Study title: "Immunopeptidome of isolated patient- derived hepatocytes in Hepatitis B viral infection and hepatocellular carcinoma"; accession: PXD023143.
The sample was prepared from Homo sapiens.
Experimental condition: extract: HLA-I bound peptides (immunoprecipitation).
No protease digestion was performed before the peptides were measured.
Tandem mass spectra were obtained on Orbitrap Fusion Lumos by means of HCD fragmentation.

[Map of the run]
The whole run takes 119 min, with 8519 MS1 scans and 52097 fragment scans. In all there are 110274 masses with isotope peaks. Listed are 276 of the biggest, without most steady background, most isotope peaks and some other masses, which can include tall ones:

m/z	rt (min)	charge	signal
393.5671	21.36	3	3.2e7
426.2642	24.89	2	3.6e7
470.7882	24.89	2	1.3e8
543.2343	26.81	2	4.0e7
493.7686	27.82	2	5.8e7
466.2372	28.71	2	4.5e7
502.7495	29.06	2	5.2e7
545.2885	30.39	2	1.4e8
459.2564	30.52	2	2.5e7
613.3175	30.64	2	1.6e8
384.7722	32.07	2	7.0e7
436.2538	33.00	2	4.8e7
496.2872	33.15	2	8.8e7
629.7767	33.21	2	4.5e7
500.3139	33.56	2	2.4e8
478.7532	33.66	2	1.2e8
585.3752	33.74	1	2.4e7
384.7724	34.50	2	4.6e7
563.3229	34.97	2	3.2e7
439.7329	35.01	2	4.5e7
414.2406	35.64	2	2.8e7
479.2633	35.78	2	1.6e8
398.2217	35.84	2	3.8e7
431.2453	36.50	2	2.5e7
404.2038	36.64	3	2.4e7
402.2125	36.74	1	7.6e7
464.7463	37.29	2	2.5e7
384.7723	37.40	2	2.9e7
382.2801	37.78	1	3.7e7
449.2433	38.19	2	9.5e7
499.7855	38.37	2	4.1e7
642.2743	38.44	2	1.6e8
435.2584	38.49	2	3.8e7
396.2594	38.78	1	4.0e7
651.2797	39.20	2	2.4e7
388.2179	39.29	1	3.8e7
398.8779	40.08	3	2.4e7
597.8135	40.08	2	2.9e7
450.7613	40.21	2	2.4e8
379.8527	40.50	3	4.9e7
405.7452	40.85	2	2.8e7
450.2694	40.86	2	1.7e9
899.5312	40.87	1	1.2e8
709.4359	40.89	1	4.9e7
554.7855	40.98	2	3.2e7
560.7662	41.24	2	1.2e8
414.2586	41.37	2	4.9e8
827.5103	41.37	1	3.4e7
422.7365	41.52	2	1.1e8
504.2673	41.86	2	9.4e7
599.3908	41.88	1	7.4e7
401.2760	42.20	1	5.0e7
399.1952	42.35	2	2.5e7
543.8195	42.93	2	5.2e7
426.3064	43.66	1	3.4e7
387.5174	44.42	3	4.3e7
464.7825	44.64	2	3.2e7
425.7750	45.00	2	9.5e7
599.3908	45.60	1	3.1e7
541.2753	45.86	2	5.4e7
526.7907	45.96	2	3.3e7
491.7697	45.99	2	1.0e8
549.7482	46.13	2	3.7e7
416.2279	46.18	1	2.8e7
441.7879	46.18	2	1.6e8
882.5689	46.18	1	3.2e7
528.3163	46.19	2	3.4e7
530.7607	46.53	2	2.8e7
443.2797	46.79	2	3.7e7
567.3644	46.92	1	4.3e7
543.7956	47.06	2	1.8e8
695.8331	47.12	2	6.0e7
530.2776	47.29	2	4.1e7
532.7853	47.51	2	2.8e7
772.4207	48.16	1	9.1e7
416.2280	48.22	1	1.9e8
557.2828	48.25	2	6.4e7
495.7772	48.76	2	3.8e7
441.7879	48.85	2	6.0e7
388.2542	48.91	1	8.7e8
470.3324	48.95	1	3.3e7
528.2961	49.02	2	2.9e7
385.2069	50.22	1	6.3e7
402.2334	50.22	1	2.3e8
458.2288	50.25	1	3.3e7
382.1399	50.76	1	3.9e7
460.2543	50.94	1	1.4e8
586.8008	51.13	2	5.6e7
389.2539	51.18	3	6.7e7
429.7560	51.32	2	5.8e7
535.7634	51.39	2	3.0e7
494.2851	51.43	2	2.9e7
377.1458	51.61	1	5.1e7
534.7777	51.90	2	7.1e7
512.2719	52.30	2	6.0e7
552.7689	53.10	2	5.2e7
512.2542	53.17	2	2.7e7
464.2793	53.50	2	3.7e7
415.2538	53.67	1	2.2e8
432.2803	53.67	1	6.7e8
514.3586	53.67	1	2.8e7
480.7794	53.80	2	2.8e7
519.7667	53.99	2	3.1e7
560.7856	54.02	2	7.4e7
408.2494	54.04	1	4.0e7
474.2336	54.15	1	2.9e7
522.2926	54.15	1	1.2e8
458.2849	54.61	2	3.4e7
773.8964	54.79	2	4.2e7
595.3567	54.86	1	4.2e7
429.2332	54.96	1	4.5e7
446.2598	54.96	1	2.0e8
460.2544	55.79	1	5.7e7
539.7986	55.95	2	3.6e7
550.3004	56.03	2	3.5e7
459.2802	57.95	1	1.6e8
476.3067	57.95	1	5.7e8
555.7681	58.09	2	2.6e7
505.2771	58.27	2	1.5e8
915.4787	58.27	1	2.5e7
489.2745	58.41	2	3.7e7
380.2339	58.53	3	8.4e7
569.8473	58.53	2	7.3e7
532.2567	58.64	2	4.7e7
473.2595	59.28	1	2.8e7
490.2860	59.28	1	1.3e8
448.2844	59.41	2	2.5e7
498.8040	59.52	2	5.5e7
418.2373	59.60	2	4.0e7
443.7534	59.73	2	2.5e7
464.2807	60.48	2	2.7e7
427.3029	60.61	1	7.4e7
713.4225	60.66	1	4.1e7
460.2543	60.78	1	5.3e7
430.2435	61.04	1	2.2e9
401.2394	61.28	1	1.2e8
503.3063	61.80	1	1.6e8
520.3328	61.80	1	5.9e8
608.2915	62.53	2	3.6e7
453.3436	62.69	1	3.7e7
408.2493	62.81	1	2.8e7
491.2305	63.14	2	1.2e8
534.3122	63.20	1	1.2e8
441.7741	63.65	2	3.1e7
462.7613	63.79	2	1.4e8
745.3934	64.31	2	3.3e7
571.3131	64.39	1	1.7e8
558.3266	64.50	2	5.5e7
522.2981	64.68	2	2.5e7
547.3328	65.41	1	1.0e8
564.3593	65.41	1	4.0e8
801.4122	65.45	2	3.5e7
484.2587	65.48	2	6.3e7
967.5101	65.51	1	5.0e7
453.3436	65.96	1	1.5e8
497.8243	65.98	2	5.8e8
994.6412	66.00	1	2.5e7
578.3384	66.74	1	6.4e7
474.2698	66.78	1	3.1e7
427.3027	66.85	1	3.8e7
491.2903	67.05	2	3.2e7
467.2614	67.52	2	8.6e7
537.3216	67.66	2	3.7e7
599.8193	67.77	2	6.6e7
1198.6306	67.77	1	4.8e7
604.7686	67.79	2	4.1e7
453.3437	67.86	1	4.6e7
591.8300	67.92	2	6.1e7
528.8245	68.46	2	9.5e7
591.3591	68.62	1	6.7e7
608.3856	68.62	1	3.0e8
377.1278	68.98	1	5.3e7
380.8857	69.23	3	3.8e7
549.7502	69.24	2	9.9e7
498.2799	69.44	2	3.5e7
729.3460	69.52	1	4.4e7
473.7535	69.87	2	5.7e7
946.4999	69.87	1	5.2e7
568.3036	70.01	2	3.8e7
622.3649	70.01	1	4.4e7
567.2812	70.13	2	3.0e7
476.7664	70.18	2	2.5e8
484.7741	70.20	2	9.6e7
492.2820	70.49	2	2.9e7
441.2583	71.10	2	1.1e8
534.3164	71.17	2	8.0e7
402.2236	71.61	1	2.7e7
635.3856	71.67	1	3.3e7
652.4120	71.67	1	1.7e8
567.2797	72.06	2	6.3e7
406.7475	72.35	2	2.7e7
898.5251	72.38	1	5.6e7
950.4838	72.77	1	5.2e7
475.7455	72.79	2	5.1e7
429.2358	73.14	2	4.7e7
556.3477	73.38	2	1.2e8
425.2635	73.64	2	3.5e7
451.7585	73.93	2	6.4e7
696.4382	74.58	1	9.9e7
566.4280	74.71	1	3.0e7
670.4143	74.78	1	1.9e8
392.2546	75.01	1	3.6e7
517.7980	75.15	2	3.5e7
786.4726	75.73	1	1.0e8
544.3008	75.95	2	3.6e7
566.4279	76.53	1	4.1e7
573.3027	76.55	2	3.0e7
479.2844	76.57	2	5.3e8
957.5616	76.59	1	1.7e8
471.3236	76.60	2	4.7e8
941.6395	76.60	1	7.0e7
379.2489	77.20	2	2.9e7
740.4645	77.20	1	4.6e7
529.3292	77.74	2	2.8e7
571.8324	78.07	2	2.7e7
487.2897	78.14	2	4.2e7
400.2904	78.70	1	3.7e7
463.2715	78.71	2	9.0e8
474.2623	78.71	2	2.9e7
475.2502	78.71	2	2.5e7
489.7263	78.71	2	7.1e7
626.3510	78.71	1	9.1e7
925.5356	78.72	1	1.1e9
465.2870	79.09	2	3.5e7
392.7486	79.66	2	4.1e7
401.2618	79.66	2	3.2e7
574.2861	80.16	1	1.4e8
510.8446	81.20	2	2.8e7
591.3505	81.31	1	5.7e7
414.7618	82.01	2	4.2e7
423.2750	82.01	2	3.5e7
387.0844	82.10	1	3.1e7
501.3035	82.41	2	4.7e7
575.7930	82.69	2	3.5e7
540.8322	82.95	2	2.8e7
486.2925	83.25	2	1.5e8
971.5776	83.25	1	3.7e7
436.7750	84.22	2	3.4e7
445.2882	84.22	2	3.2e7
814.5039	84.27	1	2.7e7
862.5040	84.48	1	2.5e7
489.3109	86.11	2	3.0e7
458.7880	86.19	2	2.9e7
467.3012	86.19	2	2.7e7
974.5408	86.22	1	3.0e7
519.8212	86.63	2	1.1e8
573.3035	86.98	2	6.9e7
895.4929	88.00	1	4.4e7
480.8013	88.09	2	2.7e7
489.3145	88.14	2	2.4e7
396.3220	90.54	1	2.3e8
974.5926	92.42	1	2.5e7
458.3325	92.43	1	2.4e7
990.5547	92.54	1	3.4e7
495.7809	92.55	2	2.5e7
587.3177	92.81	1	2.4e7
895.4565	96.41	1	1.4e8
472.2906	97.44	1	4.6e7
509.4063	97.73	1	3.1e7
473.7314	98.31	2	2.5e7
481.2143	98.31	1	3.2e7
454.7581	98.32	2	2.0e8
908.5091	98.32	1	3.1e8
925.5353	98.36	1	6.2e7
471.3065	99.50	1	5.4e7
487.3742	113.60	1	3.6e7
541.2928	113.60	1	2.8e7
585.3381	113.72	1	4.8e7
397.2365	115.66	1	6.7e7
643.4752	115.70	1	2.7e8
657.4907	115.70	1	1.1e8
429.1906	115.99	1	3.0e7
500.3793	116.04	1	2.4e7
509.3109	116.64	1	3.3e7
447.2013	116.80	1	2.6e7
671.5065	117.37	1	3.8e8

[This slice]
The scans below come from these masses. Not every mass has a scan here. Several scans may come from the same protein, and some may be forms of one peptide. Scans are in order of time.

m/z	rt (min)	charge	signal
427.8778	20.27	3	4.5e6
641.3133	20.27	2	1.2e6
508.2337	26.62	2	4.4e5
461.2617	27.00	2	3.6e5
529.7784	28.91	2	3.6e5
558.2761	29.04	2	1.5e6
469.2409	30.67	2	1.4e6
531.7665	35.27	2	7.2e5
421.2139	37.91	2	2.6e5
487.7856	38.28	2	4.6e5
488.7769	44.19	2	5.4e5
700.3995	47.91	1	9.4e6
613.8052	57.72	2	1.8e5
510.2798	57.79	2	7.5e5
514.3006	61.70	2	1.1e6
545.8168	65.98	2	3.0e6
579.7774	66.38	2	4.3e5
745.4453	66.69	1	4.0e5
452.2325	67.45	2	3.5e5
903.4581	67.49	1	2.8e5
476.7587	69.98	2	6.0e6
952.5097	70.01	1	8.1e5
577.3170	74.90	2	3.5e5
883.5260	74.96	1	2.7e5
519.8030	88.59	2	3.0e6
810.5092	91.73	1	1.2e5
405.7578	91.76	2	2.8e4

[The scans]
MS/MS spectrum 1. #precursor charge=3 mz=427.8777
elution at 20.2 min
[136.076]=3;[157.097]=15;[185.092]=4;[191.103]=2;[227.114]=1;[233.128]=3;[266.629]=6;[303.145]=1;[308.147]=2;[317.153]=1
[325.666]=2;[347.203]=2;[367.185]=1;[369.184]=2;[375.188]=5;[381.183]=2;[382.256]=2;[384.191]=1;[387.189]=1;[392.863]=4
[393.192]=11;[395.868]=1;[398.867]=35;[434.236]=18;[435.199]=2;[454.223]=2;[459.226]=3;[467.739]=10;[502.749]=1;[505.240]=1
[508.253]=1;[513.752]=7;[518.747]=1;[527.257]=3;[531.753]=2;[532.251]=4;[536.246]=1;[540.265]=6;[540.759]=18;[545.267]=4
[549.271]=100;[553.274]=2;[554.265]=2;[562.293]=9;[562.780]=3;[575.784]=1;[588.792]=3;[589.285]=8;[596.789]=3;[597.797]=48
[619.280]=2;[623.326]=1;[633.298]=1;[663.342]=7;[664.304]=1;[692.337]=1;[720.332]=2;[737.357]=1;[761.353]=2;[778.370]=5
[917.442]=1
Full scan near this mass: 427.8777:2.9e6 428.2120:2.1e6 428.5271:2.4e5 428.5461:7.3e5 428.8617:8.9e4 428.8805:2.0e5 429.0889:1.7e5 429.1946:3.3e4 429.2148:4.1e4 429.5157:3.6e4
Peak annotations: 136.076 -> immonium Y, 157.097 -> a_2, 185.092 -> b_2, 191.103 -> y_2, 347.203 -> y_3, 398.867 -> y_10+++, 434.236 -> y_4, 435.199 -> internal YRD, 459.226 -> y_8-NH3++, 467.739 -> y_8++, 532.251 -> internal PYRD, 536.246 -> internal YRDT, 540.265 -> y_9-H2O++, 540.759 -> y_9-NH3++, 545.267 -> y_5-NH3, 549.271 -> y_9++, 562.293 -> y_5, 588.792 -> y_10-H2O++, 589.285 -> y_10-NH3++, 596.789 -> b_10++, 597.797 -> y_10++, 619.280 -> b_5, 633.298 -> internal PYRDT, 663.342 -> y_6, 692.337 -> a_6, 720.332 -> b_6, 761.353 -> internal PYRDTQ, 778.370 -> y_7, 917.442 -> y_8-NH3
Candidates:
- SPYRDTQSRTA - 99%
From: Hypoxia-inducible factor 1-alpha (HIF1A, Q16665)

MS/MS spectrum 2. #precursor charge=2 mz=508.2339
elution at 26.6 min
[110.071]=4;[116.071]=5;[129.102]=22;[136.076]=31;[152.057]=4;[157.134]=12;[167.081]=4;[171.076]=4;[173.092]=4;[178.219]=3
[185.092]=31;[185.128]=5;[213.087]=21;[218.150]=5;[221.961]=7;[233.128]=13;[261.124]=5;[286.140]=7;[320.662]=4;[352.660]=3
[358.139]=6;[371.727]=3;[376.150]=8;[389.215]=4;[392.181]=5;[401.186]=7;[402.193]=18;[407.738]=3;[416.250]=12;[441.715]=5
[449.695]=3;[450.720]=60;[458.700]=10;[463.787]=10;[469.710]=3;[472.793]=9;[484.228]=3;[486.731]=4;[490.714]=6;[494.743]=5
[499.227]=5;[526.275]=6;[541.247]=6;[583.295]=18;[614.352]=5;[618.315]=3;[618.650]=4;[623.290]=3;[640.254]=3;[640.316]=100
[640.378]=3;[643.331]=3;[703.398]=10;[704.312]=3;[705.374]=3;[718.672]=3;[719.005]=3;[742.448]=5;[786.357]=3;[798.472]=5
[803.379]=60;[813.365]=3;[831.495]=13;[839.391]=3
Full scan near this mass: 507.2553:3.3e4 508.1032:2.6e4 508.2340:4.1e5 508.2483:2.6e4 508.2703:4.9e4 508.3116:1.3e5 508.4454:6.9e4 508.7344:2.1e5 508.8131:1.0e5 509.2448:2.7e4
Peak annotations: 110.071 -> immonium H, 136.076 -> immonium Y, 185.092 -> a_2, 213.087 -> b_2, 233.128 -> internal PY-CO, 261.124 -> internal PY, 320.662 -> y_6++, 358.139 -> b_3-H2O, 376.150 -> b_3, 389.215 -> y_3, 392.181 -> b_7++, 402.193 -> y_7++, 441.715 -> y_8-H2O++, 449.695 -> b_8++, 450.720 -> y_8++, 499.227 -> prec-H2O++, 526.275 -> y_4, 583.295 -> y_5, 623.290 -> y_6-NH3, 640.316 -> y_6, 786.357 -> y_7-NH3, 803.379 -> y_7
Candidates:
- DPYGGHRDV - 99%
From: Mediator of RNA polymerase II transcription subunit 13-like (MED13L, Q71F56)

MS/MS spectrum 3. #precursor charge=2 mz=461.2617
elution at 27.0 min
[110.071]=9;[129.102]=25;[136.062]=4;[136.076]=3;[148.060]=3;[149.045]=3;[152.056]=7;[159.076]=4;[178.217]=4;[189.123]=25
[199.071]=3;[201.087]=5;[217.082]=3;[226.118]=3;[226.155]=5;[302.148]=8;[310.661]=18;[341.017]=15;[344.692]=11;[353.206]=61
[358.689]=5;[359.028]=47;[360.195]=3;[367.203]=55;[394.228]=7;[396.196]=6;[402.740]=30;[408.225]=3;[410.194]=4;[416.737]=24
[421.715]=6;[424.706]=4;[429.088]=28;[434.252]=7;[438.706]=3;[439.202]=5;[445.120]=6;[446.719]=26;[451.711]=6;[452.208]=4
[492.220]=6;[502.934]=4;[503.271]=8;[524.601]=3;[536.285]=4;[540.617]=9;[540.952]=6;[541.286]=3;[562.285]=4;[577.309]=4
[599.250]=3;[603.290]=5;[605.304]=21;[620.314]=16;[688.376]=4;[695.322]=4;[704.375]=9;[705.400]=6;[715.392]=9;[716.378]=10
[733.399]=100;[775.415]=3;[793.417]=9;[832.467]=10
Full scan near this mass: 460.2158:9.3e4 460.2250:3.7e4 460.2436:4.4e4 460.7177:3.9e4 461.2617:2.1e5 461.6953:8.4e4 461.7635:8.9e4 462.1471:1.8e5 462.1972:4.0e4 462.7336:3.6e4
Peak annotations: 110.071 -> immonium H, 189.123 -> y_2, 226.155 -> b_2, 302.148 -> b_6-NH3++, 310.661 -> b_6++, 358.689 -> b_7-NH3++, 367.203 -> b_7++, 408.225 -> b_8-NH3++, 416.737 -> b_8++, 434.252 -> b_4, 492.220 -> internal PAHEG, 603.290 -> b_6-NH3, 605.304 -> internal PAHEGL, 620.314 -> b_6, 705.400 -> a_7, 715.392 -> b_7-H2O, 716.378 -> b_7-NH3, 733.399 -> b_7, 775.415 -> y_8-H2O, 793.417 -> y_8, 832.467 -> b_8
Candidates:
- KPAHEGLVA - 99%
From: Nuclear receptor corepressor 2 (NCOR2, Q9Y618)

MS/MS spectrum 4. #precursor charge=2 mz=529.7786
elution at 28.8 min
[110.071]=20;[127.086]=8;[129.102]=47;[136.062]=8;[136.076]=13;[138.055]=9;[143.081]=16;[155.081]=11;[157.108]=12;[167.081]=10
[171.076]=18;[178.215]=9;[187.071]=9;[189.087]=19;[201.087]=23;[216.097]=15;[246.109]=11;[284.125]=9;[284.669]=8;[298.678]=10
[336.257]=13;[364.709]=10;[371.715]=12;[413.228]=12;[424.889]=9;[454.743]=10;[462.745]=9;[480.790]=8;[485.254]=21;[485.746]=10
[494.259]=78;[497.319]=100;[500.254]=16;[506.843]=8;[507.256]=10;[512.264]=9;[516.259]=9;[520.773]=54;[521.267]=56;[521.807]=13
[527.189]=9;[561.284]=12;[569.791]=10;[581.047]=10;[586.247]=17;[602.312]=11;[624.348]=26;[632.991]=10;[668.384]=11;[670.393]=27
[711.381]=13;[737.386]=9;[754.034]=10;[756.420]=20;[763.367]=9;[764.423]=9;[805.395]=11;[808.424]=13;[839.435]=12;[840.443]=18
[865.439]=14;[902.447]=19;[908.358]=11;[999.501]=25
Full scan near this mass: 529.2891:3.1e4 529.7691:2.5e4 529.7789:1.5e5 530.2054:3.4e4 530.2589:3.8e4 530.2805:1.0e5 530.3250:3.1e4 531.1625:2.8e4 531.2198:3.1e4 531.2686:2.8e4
Peak annotations: -
Candidates: none found

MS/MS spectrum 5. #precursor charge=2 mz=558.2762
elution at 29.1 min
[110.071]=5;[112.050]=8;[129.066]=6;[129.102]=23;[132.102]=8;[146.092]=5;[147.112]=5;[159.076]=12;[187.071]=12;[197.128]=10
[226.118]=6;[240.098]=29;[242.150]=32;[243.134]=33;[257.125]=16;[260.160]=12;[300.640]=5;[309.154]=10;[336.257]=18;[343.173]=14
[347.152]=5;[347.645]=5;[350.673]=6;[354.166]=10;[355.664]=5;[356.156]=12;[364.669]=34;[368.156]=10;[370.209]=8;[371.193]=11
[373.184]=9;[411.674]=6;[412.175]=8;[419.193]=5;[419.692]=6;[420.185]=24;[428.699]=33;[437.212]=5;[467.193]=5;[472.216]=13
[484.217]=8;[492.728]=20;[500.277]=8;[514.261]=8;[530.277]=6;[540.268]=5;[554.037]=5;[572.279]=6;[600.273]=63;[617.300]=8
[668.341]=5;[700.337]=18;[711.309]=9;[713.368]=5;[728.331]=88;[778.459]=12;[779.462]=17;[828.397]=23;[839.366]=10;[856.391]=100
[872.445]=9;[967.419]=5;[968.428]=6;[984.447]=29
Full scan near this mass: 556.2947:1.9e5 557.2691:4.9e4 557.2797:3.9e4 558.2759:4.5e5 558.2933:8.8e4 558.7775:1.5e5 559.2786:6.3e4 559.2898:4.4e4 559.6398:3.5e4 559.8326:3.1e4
Peak annotations: 132.102 -> y_1, 159.076 -> a_2, 187.071 -> b_2, 242.150 -> y_2-H2O, 243.134 -> y_2-NH3, 257.125 -> internal QQ, 260.160 -> y_2, 300.640 -> b_5++, 343.173 -> b_3, 355.664 -> b_6-H2O++, 356.156 -> b_6-NH3++, 364.669 -> b_6++, 370.209 -> y_3-H2O, 371.193 -> y_3-NH3, 419.692 -> b_7-H2O++, 420.185 -> b_7-NH3++, 428.699 -> b_7++, 472.216 -> b_4, 484.217 -> b_8-NH3++, 492.728 -> b_8++, 572.279 -> a_5, 600.273 -> b_5, 700.337 -> a_6, 711.309 -> b_6-NH3, 728.331 -> b_6, 828.397 -> a_7, 839.366 -> b_7-NH3, 856.391 -> b_7, 967.419 -> b_8-NH3, 968.428 -> b_8-NH3 isotope, 984.447 -> b_8
Candidates:
- DAREQQQQI - 99%
From: E3 ubiquitin-protein transferase RMND5B (RMND5B, Q96G75)

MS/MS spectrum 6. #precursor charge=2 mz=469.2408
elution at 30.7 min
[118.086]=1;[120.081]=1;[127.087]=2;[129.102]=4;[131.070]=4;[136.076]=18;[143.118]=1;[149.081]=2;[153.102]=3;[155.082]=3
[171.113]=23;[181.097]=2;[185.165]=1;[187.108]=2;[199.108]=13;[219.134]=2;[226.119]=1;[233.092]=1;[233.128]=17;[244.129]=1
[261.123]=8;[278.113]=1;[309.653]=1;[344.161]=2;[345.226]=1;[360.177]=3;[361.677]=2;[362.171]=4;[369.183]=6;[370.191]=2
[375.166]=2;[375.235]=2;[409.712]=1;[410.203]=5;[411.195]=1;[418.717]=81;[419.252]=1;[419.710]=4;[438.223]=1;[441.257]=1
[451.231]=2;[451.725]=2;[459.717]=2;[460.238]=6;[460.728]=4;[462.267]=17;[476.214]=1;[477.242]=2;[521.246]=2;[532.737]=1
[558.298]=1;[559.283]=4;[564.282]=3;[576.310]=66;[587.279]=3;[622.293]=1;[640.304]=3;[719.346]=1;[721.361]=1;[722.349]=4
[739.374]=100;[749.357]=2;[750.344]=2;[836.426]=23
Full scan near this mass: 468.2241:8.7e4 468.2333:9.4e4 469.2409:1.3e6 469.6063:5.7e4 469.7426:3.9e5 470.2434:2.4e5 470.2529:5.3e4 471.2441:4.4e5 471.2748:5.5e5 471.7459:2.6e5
Peak annotations: 118.086 -> y_1, 136.076 -> immonium Y, 171.113 -> a_2, 181.097 -> b_2-H2O, 199.108 -> b_2, 219.134 -> y_2, 233.128 -> internal PY-CO, 261.123 -> internal PY, 278.113 -> internal YN, 344.161 -> b_3-H2O, 360.177 -> b_6++, 361.677 -> y_6-NH3++, 362.171 -> b_3, 370.191 -> y_6++, 375.166 -> internal PYN, 375.235 -> y_3, 409.712 -> y_7-H2O++, 410.203 -> y_7-NH3++, 418.717 -> y_7++, 460.238 -> prec-H2O++, 460.728 -> prec-NH3++, 462.267 -> y_4, 476.214 -> b_4, 521.246 -> internal YNSR, 558.298 -> y_5-H2O, 559.283 -> y_5-NH3, 576.310 -> y_5, 719.346 -> b_6, 721.361 -> y_6-H2O, 722.349 -> y_6-NH3, 739.374 -> y_6, 836.426 -> y_7
Candidates:
- TPYNSRTV - 99%
From: Sodium- and chloride-dependent taurine transporter (SLC6A6, P31641)

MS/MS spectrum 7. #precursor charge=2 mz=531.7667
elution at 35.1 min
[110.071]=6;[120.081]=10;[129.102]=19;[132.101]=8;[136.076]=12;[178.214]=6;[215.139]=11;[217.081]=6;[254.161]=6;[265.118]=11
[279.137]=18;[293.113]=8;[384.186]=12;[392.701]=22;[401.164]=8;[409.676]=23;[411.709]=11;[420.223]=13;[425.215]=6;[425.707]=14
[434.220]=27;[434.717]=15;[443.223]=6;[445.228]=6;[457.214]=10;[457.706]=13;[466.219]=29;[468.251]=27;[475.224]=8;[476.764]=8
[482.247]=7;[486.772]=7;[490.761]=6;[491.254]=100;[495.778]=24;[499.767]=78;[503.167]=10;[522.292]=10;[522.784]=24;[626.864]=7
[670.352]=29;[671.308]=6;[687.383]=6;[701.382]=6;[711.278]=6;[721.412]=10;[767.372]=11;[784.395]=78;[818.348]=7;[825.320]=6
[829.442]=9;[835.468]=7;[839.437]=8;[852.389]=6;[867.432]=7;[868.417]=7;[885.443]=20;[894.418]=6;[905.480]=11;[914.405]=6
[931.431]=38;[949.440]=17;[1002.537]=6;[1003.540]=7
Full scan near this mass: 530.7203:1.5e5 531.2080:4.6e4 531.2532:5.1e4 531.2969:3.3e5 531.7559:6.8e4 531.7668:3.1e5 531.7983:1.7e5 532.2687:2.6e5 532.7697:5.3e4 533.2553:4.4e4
Peak annotations: 132.101 -> y_1, 215.139 -> y_2-CH4SO, 279.137 -> y_2, 384.186 -> b_7-NH3++, 392.701 -> b_7++, 443.223 -> y_8-CH4SO++, 457.214 -> b_8-H2O++, 457.706 -> b_8-NH3++, 466.219 -> b_8++, 475.224 -> y_8++, 499.767 -> prec-CH4SO++, 670.352 -> b_6, 671.308 -> internal PRSSEN, 767.372 -> b_7-NH3, 784.395 -> b_7, 852.389 -> y_7, 867.432 -> b_8-CH4SO, 885.443 -> y_8-CH4SO, 914.405 -> b_8-NH3, 931.431 -> b_8, 949.440 -> y_8
Candidates:
- LPRSSENM(+15.99)I - 99%
From: Phospholipase D1 (PLD1, Q13393)

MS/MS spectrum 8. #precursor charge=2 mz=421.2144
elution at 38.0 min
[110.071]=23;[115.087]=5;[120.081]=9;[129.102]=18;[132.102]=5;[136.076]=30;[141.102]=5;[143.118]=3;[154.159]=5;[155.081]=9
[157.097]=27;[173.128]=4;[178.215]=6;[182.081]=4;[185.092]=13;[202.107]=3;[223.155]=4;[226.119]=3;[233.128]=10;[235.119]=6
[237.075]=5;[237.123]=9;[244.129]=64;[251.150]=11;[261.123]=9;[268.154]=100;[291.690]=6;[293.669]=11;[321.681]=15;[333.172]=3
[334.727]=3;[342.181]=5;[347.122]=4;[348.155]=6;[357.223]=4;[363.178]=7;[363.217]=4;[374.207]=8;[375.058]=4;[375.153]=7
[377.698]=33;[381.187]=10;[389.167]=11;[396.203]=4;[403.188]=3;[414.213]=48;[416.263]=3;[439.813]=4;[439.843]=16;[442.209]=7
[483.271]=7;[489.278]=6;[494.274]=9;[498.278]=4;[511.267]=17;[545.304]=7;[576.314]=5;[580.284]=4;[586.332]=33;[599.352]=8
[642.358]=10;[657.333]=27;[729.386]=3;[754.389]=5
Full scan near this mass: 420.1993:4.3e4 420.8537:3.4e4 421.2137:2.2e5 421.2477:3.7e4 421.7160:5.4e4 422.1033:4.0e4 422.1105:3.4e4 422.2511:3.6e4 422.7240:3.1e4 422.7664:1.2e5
Peak annotations: 110.071 -> immonium H, 136.076 -> immonium Y, 157.097 -> a_2, 185.092 -> b_2, 226.119 -> y_3-H2O, 244.129 -> y_3, 348.155 -> b_3, 363.178 -> y_4-H2O, 374.207 -> internal PYL, 377.698 -> y_7++, 381.187 -> y_4, 414.213 -> internal YLH, 494.274 -> y_5, 511.267 -> internal PYLH, 580.284 -> b_5-H2O, 657.333 -> y_6, 754.389 -> y_7
Candidates:
- SPYLHPGA - 95%
From: Palmitoyltransferase ZDHHC8 (ZDHHC8, Q9ULC8)

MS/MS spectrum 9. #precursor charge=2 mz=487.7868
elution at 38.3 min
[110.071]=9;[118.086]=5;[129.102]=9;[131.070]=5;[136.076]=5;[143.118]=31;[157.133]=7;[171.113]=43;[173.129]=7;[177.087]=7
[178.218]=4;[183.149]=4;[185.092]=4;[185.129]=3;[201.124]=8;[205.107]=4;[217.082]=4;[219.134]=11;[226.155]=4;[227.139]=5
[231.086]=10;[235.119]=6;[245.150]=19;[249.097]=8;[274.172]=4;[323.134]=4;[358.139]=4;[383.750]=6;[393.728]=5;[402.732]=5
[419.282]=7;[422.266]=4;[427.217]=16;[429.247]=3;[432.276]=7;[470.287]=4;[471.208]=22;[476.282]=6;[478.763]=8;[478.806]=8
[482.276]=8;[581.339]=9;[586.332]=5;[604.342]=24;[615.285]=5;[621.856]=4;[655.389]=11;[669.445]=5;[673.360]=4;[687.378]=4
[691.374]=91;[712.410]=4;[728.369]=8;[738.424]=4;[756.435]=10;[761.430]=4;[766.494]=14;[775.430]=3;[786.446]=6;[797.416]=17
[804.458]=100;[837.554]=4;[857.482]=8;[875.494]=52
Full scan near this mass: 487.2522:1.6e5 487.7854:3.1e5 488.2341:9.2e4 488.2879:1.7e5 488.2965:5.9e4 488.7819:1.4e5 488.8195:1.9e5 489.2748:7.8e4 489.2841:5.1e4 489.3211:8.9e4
Peak annotations: 118.086 -> y_1, 143.118 -> a_2, 157.133 -> internal AL-CO, 171.113 -> b_2, 185.129 -> internal AL, 201.124 -> y_2-H2O, 219.134 -> y_2, 393.728 -> y_7-H2O++, 402.732 -> y_7++, 429.247 -> b_8++, 476.282 -> y_4, 586.332 -> y_5-H2O, 604.342 -> y_5, 655.389 -> b_6, 673.360 -> y_6-H2O, 691.374 -> y_6, 738.424 -> b_7-H2O, 756.435 -> b_7, 786.446 -> y_7-H2O, 804.458 -> y_7, 857.482 -> b_8, 875.494 -> y_8
Candidates:
- VALSQRTTV - 99%
From: Hypoxia-inducible factor 1-alpha (HIF1A, Q16665)

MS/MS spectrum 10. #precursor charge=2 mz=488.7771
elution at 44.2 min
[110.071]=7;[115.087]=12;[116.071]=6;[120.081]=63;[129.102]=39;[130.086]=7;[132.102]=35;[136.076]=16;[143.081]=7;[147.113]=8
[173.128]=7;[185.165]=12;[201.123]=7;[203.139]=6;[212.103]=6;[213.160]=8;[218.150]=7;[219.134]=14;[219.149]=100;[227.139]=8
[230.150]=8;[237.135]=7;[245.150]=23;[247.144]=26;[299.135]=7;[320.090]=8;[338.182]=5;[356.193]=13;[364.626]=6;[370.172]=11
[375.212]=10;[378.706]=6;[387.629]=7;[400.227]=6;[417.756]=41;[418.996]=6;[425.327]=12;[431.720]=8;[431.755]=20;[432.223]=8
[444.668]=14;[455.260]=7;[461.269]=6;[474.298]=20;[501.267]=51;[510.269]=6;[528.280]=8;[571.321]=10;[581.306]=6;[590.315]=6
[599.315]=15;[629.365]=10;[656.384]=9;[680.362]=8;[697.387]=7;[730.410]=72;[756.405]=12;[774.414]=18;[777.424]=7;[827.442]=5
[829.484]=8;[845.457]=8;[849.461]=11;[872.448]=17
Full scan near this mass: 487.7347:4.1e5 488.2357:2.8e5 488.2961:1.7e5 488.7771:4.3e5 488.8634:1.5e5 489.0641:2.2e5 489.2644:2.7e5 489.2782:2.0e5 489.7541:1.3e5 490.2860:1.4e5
Peak annotations: 120.081 -> immonium F, 132.102 -> y_1, 173.128 -> internal VT-CO, 201.123 -> internal VT, 203.139 -> y_2, 212.103 -> internal PN, 219.149 -> a_2, 230.150 -> internal TK, 247.144 -> b_2, 299.135 -> internal PNS, 370.172 -> internal PNSA, 378.706 -> b_7-H2O++, 501.267 -> y_5, 629.365 -> y_6, 730.410 -> y_7, 756.405 -> b_7-H2O, 774.414 -> b_7, 827.442 -> b_8-H2O, 829.484 -> y_8, 845.457 -> b_8
Candidates:
- FVTKPNSAL - 99%
From: Ran GTPase-activating protein 1 (RANGAP1, P46060)

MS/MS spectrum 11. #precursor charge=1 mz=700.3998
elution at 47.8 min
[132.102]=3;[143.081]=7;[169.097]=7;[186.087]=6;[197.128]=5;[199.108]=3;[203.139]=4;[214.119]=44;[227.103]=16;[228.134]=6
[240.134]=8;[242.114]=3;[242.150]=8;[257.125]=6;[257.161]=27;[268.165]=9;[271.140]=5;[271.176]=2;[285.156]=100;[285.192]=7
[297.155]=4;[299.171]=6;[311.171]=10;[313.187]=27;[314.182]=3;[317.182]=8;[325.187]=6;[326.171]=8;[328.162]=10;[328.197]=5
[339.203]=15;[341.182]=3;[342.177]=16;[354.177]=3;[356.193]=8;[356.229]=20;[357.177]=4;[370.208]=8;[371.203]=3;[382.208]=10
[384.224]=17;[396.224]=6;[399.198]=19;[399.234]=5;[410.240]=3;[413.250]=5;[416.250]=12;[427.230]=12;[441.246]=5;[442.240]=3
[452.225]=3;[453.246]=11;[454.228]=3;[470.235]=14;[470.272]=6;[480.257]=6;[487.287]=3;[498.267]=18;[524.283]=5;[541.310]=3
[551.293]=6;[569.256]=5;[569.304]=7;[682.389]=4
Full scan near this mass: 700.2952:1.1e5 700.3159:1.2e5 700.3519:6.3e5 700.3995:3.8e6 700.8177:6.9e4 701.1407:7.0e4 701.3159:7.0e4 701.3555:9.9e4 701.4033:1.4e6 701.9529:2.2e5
Peak annotations: 132.102 -> y_1, 143.081 -> b_2, 186.087 -> internal GGA, 203.139 -> y_2, 214.119 -> b_3, 228.134 -> internal AVG, 242.150 -> y_3-H2O, 257.161 -> a_4, 285.156 -> b_4, 299.171 -> y_4-H2O, 313.187 -> internal AAAV, 317.182 -> y_4, 356.229 -> a_5, 384.224 -> b_5, 413.250 -> a_6, 416.250 -> y_5, 441.246 -> b_6, 470.272 -> a_7, 480.257 -> b_7-H2O, 487.287 -> y_6, 498.267 -> b_7, 541.310 -> a_8, 551.293 -> b_8-H2O, 569.304 -> b_8, 682.389 -> prec-H2O
Candidates:
- AAAAVGGAL - 99%
From: Interferon alpha-inducible protein 27-like protein 2 (IFI27L2, Q9H2X8)

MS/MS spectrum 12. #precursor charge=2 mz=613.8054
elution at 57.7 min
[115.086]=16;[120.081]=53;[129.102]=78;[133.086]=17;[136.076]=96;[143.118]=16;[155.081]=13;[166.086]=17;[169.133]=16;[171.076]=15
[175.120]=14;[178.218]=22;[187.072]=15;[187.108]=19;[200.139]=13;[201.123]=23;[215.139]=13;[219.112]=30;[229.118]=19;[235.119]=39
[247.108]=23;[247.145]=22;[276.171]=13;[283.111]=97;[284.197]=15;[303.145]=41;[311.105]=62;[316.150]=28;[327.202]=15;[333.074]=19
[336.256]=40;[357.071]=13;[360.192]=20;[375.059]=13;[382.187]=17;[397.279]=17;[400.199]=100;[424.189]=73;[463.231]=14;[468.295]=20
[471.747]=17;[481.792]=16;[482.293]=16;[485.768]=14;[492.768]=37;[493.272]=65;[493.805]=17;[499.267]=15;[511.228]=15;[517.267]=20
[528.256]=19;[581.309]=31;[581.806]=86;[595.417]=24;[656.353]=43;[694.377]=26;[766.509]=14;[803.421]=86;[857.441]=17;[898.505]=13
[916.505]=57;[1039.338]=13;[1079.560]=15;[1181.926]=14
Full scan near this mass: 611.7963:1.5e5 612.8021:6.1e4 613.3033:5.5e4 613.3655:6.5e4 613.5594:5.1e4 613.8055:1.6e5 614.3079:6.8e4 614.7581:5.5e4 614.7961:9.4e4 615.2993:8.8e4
Peak annotations: 120.081 -> immonium F, 136.076 -> immonium Y, 166.086 -> y_1, 235.119 -> internal PH, 247.108 -> b_2-CH4SO, 276.171 -> internal FK, 283.111 -> a_2, 303.145 -> y_2, 311.105 -> b_2, 360.192 -> b_3-CH4SO, 382.187 -> y_3-H2O, 400.199 -> y_3, 424.189 -> b_3, 511.228 -> y_4-NH3, 528.256 -> y_4, 581.806 -> prec-CH4SO++, 656.353 -> y_5, 803.421 -> y_6, 916.505 -> y_7, 1079.560 -> y_8
Candidates:
- M(+15.99)YIFKQPHF - 99%
From: Phytanoyl-CoA dioxygenase domain-containing protein 1 (PHYHD1, Q5SRE7)

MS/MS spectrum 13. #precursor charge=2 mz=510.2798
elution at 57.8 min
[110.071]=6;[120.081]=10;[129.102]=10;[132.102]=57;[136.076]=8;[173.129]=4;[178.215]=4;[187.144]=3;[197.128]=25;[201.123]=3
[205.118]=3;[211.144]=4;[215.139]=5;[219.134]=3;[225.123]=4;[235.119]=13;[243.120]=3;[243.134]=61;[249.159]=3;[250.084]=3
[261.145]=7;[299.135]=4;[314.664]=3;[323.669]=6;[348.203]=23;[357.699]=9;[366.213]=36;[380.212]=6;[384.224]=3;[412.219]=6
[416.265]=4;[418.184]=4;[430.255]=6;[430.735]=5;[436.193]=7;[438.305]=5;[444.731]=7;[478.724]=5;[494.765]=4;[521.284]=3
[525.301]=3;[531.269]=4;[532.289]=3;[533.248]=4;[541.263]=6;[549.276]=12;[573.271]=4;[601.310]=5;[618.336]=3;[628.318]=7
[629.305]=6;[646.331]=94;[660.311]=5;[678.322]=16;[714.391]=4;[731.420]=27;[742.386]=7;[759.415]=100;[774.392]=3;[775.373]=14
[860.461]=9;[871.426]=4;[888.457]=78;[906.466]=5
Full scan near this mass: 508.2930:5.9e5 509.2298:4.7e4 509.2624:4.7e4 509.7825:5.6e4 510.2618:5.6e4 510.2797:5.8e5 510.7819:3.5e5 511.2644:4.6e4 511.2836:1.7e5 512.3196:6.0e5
Peak annotations: 110.071 -> immonium H, 132.102 -> y_1, 211.144 -> b_2, 235.119 -> internal PH, 243.134 -> y_2-H2O, 261.145 -> y_2, 299.135 -> internal PSN, 314.664 -> b_6-H2O++, 323.669 -> b_6++, 348.203 -> b_3, 380.212 -> b_7++, 412.219 -> internal PSNI, 436.193 -> internal HPSN, 444.731 -> b_8++, 532.289 -> b_5, 533.248 -> internal PHPSN, 541.263 -> internal PSNIE, 618.336 -> a_6, 628.318 -> b_6-H2O, 629.305 -> b_6-NH3, 646.331 -> b_6, 731.420 -> a_7, 742.386 -> b_7-NH3, 759.415 -> b_7, 860.461 -> a_8, 871.426 -> b_8-NH3, 888.457 -> b_8, 906.466 -> y_8
Candidates:
- IPHPSNIEI - 99%
From: Hypoxia-inducible factor 1-alpha (HIF1A, Q16665)

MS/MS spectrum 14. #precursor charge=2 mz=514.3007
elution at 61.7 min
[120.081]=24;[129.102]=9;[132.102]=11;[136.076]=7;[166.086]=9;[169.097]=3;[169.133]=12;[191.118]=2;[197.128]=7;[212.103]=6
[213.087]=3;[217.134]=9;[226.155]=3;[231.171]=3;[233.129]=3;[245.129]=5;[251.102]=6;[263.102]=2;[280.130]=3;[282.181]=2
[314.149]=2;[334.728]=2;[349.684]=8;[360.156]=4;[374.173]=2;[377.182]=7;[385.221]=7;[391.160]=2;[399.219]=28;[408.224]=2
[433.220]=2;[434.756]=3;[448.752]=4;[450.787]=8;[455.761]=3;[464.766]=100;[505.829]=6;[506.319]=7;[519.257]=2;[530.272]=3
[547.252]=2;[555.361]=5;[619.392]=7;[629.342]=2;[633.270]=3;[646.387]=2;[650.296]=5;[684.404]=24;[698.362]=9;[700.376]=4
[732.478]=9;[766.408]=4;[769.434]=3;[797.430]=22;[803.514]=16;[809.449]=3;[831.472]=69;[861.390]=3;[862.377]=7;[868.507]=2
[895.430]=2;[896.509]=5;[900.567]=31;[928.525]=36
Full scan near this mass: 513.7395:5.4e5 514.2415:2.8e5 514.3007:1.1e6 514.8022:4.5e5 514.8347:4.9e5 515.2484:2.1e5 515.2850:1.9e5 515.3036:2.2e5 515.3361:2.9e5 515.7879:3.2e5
Peak annotations: 120.081 -> immonium F, 132.102 -> y_1, 169.097 -> internal PA, 169.133 -> a_2, 197.128 -> b_2, 217.134 -> internal PF-CO, 231.171 -> y_2, 245.129 -> internal PF, 374.173 -> internal PFE, 399.219 -> b_7++, 433.220 -> internal FER, 448.752 -> b_8++, 455.761 -> y_8-H2O++, 464.766 -> y_8++, 530.272 -> internal PFER, 555.361 -> y_5, 629.342 -> b_5, 684.404 -> y_6, 698.362 -> internal PFERPA, 769.434 -> a_7, 797.430 -> b_7, 831.472 -> y_7, 928.525 -> y_8
Candidates:
- VPFERPAVI - 99%
From: Zinc finger protein Helios (IKZF2, Q9UKS7)
Further peaks fit a co-eluting peptide: KPAIIFRIA [z=2] - 226.155 -> b_2, 619.392 -> y_5, 732.478 -> y_6, 803.514 -> y_7, 900.567 -> y_8

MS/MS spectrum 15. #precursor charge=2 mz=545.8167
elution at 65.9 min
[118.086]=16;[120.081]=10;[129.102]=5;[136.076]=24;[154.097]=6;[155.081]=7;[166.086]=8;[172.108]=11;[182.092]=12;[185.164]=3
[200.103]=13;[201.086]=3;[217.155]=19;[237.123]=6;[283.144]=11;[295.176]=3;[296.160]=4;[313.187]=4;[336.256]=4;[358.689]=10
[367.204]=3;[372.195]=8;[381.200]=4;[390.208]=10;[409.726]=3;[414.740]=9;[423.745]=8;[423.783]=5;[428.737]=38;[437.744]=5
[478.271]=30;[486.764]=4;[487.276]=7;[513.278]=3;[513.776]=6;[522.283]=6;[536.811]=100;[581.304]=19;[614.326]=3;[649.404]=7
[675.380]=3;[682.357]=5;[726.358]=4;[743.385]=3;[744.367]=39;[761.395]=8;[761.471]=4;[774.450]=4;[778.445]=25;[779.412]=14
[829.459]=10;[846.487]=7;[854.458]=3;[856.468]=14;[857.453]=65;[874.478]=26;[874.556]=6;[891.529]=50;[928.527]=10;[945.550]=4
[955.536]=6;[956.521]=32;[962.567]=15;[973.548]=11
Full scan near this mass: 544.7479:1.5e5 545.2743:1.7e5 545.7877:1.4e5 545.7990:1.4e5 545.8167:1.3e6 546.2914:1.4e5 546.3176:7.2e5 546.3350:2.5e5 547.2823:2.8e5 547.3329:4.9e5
Peak annotations: 118.086 -> y_1, 136.076 -> immonium Y, 172.108 -> a_2, 182.092 -> b_2-H2O, 200.103 -> b_2, 217.155 -> y_2, 295.176 -> b_3-H2O, 296.160 -> b_3-NH3, 313.187 -> b_3, 372.195 -> b_6-H2O++, 381.200 -> b_6++, 428.737 -> b_7-H2O++, 437.744 -> b_7++, 478.271 -> b_8-H2O++, 487.276 -> b_8++, 536.811 -> prec-H2O++, 581.304 -> b_5-NH3, 649.404 -> y_5, 743.385 -> b_6-H2O, 744.367 -> b_6-NH3, 761.395 -> b_6, 778.445 -> y_6, 846.487 -> a_7, 856.468 -> b_7-H2O, 857.453 -> b_7-NH3, 874.478 -> b_7, 891.529 -> y_7, 945.550 -> a_8, 955.536 -> b_8-H2O, 956.521 -> b_8-NH3, 962.567 -> y_8, 973.548 -> b_8
Candidates:
- QAIERYLVV - 99%
From: E3 ubiquitin-protein ligase TRIP12 (TRIP12, Q14669)

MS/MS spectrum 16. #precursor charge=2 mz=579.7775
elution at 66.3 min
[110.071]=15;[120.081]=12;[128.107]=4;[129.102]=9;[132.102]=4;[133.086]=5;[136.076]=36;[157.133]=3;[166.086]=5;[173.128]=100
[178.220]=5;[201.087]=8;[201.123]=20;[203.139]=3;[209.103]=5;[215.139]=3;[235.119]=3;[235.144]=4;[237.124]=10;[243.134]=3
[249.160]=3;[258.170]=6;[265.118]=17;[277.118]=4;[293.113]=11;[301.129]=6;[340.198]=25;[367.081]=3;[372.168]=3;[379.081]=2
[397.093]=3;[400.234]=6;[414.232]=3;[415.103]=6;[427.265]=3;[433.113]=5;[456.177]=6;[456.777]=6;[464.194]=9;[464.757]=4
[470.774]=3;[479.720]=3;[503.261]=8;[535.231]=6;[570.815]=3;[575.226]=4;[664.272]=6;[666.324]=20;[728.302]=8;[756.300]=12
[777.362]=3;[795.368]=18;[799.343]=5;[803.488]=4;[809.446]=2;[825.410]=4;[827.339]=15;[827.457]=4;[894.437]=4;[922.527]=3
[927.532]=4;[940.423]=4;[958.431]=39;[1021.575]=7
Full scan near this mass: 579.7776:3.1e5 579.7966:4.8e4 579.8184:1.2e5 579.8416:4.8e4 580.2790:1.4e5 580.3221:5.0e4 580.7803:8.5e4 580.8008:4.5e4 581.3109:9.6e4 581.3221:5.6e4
Peak annotations: 110.071 -> immonium H, 132.102 -> y_1, 136.076 -> immonium Y, 173.128 -> a_2, 201.123 -> b_2, 203.139 -> y_2, 209.103 -> internal HA, 265.118 -> internal YE-CO, 293.113 -> internal YE, 301.129 -> internal YH, 340.198 -> y_3, 372.168 -> internal YHA, 456.177 -> internal YEY, 464.194 -> internal YYH, 479.720 -> y_7++, 503.261 -> y_4, 535.231 -> internal YYHA, 666.324 -> y_5, 777.362 -> y_6-H2O, 795.368 -> y_6, 940.423 -> y_7-H2O, 958.431 -> y_7
Candidates:
- SIYEYYHAL - 99%
From: Hypoxia-inducible factor 1-alpha (HIF1A, Q16665)

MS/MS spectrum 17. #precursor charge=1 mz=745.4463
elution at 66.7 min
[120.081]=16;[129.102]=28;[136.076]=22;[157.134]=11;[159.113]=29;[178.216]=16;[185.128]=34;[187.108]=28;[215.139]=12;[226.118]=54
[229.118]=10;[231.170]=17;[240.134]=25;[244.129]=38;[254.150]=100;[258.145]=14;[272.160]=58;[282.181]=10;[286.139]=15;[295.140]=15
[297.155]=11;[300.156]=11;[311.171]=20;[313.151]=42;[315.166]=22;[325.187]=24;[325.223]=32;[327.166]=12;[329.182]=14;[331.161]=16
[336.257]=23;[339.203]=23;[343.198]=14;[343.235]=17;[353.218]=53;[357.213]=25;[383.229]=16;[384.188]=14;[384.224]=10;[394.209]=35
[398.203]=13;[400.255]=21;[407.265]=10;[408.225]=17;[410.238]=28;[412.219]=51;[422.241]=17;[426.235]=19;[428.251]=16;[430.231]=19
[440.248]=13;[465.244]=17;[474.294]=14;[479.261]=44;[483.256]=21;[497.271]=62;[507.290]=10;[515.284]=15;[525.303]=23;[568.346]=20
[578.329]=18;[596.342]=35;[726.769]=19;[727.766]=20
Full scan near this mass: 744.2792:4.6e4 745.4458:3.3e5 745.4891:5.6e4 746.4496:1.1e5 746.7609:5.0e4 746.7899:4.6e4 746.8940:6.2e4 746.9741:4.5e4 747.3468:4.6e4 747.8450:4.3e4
Peak annotations: 157.134 -> a_2, 185.128 -> b_2, 226.118 -> internal SVG-H2O, 231.170 -> y_2, 240.134 -> internal ASV-H2O, 244.129 -> internal SVG, 258.145 -> internal ASV, 272.160 -> b_3, 315.166 -> internal ASVG, 331.161 -> internal SVGS, 343.198 -> internal VGSV, 353.218 -> b_4-H2O, 357.213 -> y_4-H2O, 400.255 -> a_5, 410.238 -> b_5-H2O, 428.251 -> b_5, 474.294 -> y_5, 497.271 -> b_6-H2O, 515.284 -> b_6, 596.342 -> b_7-H2O
Candidates:
- LASVGSVL - 95%
From: Interferon alpha-inducible protein 27-like protein 2 (IFI27L2, Q9H2X8)

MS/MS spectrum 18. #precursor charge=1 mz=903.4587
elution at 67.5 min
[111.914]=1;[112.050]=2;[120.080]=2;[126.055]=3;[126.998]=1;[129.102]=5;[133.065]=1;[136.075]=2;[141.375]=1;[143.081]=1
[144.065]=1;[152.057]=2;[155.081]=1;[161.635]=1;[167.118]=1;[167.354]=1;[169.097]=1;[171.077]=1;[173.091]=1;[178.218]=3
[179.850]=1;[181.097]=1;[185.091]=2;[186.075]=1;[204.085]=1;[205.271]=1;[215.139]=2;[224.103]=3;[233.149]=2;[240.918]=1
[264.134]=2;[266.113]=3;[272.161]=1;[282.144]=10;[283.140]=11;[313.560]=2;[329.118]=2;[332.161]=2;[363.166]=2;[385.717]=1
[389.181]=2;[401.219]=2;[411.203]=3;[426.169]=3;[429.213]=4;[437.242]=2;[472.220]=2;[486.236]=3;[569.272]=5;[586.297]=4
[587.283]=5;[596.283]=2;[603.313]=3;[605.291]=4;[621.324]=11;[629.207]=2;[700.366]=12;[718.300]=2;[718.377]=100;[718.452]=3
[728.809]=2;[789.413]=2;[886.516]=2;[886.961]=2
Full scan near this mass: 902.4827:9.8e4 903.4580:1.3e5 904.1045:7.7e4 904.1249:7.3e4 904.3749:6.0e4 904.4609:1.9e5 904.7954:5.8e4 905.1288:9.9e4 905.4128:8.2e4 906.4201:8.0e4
Peak annotations: 120.080 -> immonium F, 169.097 -> internal AP, 185.091 -> internal PS, 215.139 -> y_2-H2O, 233.149 -> y_2, 264.134 -> internal PPS-H2O, 272.161 -> y_3-H2O, 282.144 -> internal PPS, 283.140 -> b_3, 332.161 -> internal PSF, 363.166 -> b_4-NH3, 389.181 -> internal PSFG, 429.213 -> internal PPSF, 437.242 -> y_4, 486.236 -> internal PPSFG, 587.283 -> internal PPSFGT, 596.283 -> b_6-H2O, 603.313 -> y_6-H2O, 621.324 -> y_6, 700.366 -> y_7-H2O, 718.377 -> y_7, 789.413 -> y_8
Candidates:
- NAPPSFGTL - 99%
From: Apoptosis-stimulating of p53 protein 2 (TP53BP2, Q13625)

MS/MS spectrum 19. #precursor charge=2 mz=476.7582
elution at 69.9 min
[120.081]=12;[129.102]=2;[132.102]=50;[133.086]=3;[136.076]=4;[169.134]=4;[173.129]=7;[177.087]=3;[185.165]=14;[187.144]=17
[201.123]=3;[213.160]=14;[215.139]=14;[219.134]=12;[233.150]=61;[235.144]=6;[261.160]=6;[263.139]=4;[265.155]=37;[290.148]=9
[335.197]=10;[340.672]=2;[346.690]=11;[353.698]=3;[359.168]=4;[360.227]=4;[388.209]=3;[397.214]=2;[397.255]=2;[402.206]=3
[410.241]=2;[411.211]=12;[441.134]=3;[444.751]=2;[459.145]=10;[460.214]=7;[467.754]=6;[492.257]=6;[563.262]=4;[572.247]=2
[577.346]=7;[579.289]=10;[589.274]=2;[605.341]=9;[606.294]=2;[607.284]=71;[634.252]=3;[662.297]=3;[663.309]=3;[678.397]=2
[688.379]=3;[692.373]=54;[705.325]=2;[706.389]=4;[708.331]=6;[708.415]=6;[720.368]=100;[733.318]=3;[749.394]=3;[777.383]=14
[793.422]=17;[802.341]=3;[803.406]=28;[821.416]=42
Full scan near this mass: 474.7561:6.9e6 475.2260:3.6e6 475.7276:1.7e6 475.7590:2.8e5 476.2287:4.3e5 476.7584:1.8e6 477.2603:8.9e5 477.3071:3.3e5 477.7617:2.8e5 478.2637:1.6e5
Peak annotations: 120.081 -> immonium F, 132.102 -> y_1, 215.139 -> y_2-H2O, 233.150 -> y_2, 261.160 -> internal FI, 359.168 -> b_3, 402.206 -> b_7-H2O++, 410.241 -> y_7-H2O++, 411.211 -> b_7++, 460.214 -> b_4, 467.754 -> prec-H2O++, 492.257 -> internal SRTF, 579.289 -> a_5, 589.274 -> b_5-H2O, 607.284 -> b_5, 692.373 -> a_6, 720.368 -> b_6, 793.422 -> a_7, 803.406 -> b_7-H2O, 821.416 -> b_7
Candidates:
- DSRTFITI - 90%
From: Dual specificity mitogen-activated protein kinase kinase 3 (MAP2K3, P46734)

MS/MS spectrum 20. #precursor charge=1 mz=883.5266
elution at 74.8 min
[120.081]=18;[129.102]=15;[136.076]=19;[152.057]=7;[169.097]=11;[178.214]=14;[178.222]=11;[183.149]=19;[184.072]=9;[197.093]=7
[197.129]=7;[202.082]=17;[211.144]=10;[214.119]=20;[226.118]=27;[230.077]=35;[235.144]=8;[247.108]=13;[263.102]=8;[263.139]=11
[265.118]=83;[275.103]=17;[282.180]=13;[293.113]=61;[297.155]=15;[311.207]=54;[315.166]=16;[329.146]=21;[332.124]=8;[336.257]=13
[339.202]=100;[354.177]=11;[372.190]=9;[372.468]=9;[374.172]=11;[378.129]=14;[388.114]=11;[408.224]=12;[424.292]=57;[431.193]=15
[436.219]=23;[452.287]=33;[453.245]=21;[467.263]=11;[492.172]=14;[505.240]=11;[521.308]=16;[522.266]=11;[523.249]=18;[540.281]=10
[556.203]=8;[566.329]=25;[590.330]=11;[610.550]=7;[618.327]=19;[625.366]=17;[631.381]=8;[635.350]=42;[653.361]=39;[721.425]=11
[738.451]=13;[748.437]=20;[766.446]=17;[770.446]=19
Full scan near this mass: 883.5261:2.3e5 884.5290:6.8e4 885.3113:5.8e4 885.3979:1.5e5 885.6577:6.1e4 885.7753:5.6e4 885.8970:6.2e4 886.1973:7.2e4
Peak annotations: 183.149 -> a_2, 211.144 -> b_2, 226.118 -> internal PAG, 282.180 -> b_3, 297.155 -> internal INS-H2O, 311.207 -> a_4, 315.166 -> internal INS, 339.202 -> b_4, 372.190 -> internal GINS, 424.292 -> a_5, 452.287 -> b_5, 453.245 -> internal PAGIN, 540.281 -> internal PAGINS, 566.329 -> b_6, 625.366 -> a_7, 635.350 -> b_7-H2O, 653.361 -> b_7, 738.451 -> a_8, 748.437 -> b_8-H2O, 766.446 -> b_8, 770.446 -> y_8
Candidates:
- LPAGINSIV - 99%
From: DNA-directed RNA polymerase II subunit RPB2 (POLR2B, P30876)

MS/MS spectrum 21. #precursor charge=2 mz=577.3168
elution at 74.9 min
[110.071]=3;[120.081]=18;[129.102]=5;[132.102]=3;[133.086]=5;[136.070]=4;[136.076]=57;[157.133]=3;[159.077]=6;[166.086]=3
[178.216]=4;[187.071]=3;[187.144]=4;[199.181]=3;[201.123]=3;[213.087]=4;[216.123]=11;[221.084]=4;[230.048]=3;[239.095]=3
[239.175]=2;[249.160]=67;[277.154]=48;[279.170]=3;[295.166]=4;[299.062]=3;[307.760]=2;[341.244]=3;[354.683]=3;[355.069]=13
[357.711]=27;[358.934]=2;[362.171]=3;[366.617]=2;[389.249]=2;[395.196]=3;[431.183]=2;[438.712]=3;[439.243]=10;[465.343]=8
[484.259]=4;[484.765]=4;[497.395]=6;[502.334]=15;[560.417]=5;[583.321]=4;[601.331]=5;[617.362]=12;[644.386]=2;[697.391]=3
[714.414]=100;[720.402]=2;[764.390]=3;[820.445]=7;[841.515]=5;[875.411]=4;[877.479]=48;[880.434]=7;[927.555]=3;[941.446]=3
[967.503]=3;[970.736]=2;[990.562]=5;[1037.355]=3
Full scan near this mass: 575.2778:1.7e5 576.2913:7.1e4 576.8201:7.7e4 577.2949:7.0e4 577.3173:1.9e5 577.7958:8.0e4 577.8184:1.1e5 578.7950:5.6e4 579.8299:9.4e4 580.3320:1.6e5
Peak annotations: 132.102 -> y_1, 136.076 -> immonium Y, 213.087 -> internal PD, 249.160 -> a_2, 277.154 -> b_2, 357.711 -> y_6++, 389.249 -> y_3, 439.243 -> y_7++, 502.334 -> y_4, 583.321 -> internal PDITR, 617.362 -> y_5, 697.391 -> y_6-NH3, 714.414 -> y_6, 877.479 -> y_7, 990.562 -> y_8
Candidates:
- YLYPDITRL - 99%
From: Sodium- and chloride-dependent taurine transporter (SLC6A6, P31641)

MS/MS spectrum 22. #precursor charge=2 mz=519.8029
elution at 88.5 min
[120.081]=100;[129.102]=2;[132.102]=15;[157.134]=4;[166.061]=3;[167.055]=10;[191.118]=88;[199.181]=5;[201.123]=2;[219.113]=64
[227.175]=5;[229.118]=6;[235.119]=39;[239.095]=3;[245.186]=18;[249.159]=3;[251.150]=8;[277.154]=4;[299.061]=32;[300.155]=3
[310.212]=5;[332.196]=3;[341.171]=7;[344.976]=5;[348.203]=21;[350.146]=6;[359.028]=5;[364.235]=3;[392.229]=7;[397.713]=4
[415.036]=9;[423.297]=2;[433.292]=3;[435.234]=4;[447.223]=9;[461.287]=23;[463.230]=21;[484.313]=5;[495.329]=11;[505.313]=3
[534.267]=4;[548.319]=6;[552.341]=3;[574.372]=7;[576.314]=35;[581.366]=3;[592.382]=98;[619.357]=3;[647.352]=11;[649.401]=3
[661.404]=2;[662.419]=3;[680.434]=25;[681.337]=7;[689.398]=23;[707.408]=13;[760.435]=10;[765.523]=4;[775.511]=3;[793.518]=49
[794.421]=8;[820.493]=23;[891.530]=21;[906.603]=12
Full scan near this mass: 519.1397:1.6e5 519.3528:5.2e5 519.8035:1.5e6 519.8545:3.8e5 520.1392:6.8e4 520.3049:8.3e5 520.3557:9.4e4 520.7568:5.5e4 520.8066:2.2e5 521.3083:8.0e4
Peak annotations: 120.081 -> immonium F, 132.102 -> y_1, 191.118 -> a_2, 201.123 -> internal ID-CO, 219.113 -> b_2, 227.175 -> y_2-H2O, 229.118 -> internal ID, 235.119 -> internal PH, 245.186 -> y_2, 251.150 -> internal HL, 300.155 -> internal AID, 332.196 -> b_3, 341.171 -> b_6++, 348.203 -> internal PHL, 350.146 -> internal DPH, 364.235 -> internal HLL, 397.713 -> b_7++, 447.223 -> b_4, 461.287 -> internal PHLL, 463.230 -> internal IDPH, 495.329 -> y_4, 592.382 -> y_5, 681.337 -> b_6, 689.398 -> y_6-H2O, 707.408 -> y_6, 794.421 -> b_7, 820.493 -> y_7, 891.530 -> y_8
Candidates:
- FAIDPHLLL - 99%
From: Sister chromatid cohesion protein PDS5 homolog A (PDS5A, Q29RF7)
Further peaks fit a co-eluting peptide: KLLEPVLLL [z=2] - 484.313 -> b_4, 581.366 -> b_5, 680.434 -> b_6, 793.518 -> b_7, 906.603 -> b_8

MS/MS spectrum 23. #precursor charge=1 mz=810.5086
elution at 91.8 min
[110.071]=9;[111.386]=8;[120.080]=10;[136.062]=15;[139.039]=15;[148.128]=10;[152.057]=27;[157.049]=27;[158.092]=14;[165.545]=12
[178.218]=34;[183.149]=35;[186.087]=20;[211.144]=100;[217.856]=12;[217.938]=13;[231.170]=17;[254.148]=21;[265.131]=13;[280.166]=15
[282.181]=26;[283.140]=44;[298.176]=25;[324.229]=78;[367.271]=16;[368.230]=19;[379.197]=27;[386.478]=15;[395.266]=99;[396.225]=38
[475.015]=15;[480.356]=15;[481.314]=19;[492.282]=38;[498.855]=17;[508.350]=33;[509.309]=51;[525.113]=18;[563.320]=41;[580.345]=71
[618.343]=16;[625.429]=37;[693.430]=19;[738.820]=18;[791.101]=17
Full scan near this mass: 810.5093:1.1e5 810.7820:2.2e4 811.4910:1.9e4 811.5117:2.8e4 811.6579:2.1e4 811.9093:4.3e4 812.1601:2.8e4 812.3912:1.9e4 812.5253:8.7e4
Peak annotations: 158.092 -> a_2, 186.087 -> b_2, 231.170 -> y_2, 282.181 -> internal APL, 283.140 -> b_3, 324.229 -> internal PLL, 368.230 -> a_4, 379.197 -> b_4-NH3, 395.266 -> internal APLL, 396.225 -> b_4, 481.314 -> a_5, 492.282 -> b_5-NH3, 508.350 -> internal PLLAL, 509.309 -> b_5, 563.320 -> b_6-NH3, 580.345 -> b_6, 625.429 -> y_6, 693.430 -> b_7
Candidates:
- NAPLLALV - 95%
From: E3 ubiquitin-protein ligase TRIP12 (TRIP12, Q14669)

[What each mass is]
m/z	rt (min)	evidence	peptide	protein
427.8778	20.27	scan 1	SPYRDTQSRTA	HIF1A
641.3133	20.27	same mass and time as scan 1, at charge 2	SPYRDTQSRTA	HIF1A
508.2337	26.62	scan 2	DPYGGHRDV	MED13L
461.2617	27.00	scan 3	KPAHEGLVA	NCOR2
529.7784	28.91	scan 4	unlabelled	-
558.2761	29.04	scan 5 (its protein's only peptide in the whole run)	DAREQQQQI	RMND5B (rests on one peptide)
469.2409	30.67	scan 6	TPYNSRTV	SLC6A6
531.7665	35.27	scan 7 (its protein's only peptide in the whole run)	LPRSSENM(+15.99)I	PLD1 (rests on one peptide)
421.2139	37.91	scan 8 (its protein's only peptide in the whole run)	SPYLHPGA	ZDHHC8 (rests on one peptide)
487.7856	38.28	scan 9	VALSQRTTV	HIF1A
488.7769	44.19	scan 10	FVTKPNSAL	RANGAP1
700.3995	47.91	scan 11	AAAAVGGAL	IFI27L2
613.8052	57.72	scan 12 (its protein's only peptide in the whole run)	M(+15.99)YIFKQPHF	PHYHD1 (rests on one peptide)
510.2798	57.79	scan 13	IPHPSNIEI	HIF1A
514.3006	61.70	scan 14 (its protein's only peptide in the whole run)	VPFERPAVI	IKZF2 (rests on one peptide)
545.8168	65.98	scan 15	QAIERYLVV	TRIP12
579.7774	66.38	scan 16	SIYEYYHAL	HIF1A
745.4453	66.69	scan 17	LASVGSVL	IFI27L2
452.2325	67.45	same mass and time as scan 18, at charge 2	NAPPSFGTL	TP53BP2
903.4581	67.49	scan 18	NAPPSFGTL	TP53BP2
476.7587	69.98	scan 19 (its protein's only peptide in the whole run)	DSRTFITI	MAP2K3 (rests on one peptide)
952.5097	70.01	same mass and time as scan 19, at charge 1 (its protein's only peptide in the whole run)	DSRTFITI	MAP2K3 (rests on one peptide)
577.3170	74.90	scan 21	YLYPDITRL	SLC6A6
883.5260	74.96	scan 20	LPAGINSIV	POLR2B
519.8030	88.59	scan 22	FAIDPHLLL	PDS5A
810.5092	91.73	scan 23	NAPLLALV	TRIP12
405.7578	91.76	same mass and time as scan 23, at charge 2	NAPLLALV	TRIP12

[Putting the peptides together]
- Scans 1, 9, 13 and 16: 4 peptides of Hypoxia-inducible factor 1-alpha (HIF1A, Q16665). These scans cover residues 227-235, 274-282, 657-667 and 693-701 of its 826 residues.
- Scans 6 and 21: 2 peptides of Sodium- and chloride-dependent taurine transporter (SLC6A6, P31641). These scans cover residues 277-285 and 596-603 of its 620 residues.
- Scans 11 and 17: 2 peptides of Interferon alpha-inducible protein 27-like protein 2 (IFI27L2, Q9H2X8). These scans cover residues 6-14 and 79-86 of its 130 residues.
- Scans 15 and 23: 2 peptides of E3 ubiquitin-protein ligase TRIP12 (TRIP12, Q14669). These scans cover residues 1212-1219 and 1296-1304 of its 1992 residues.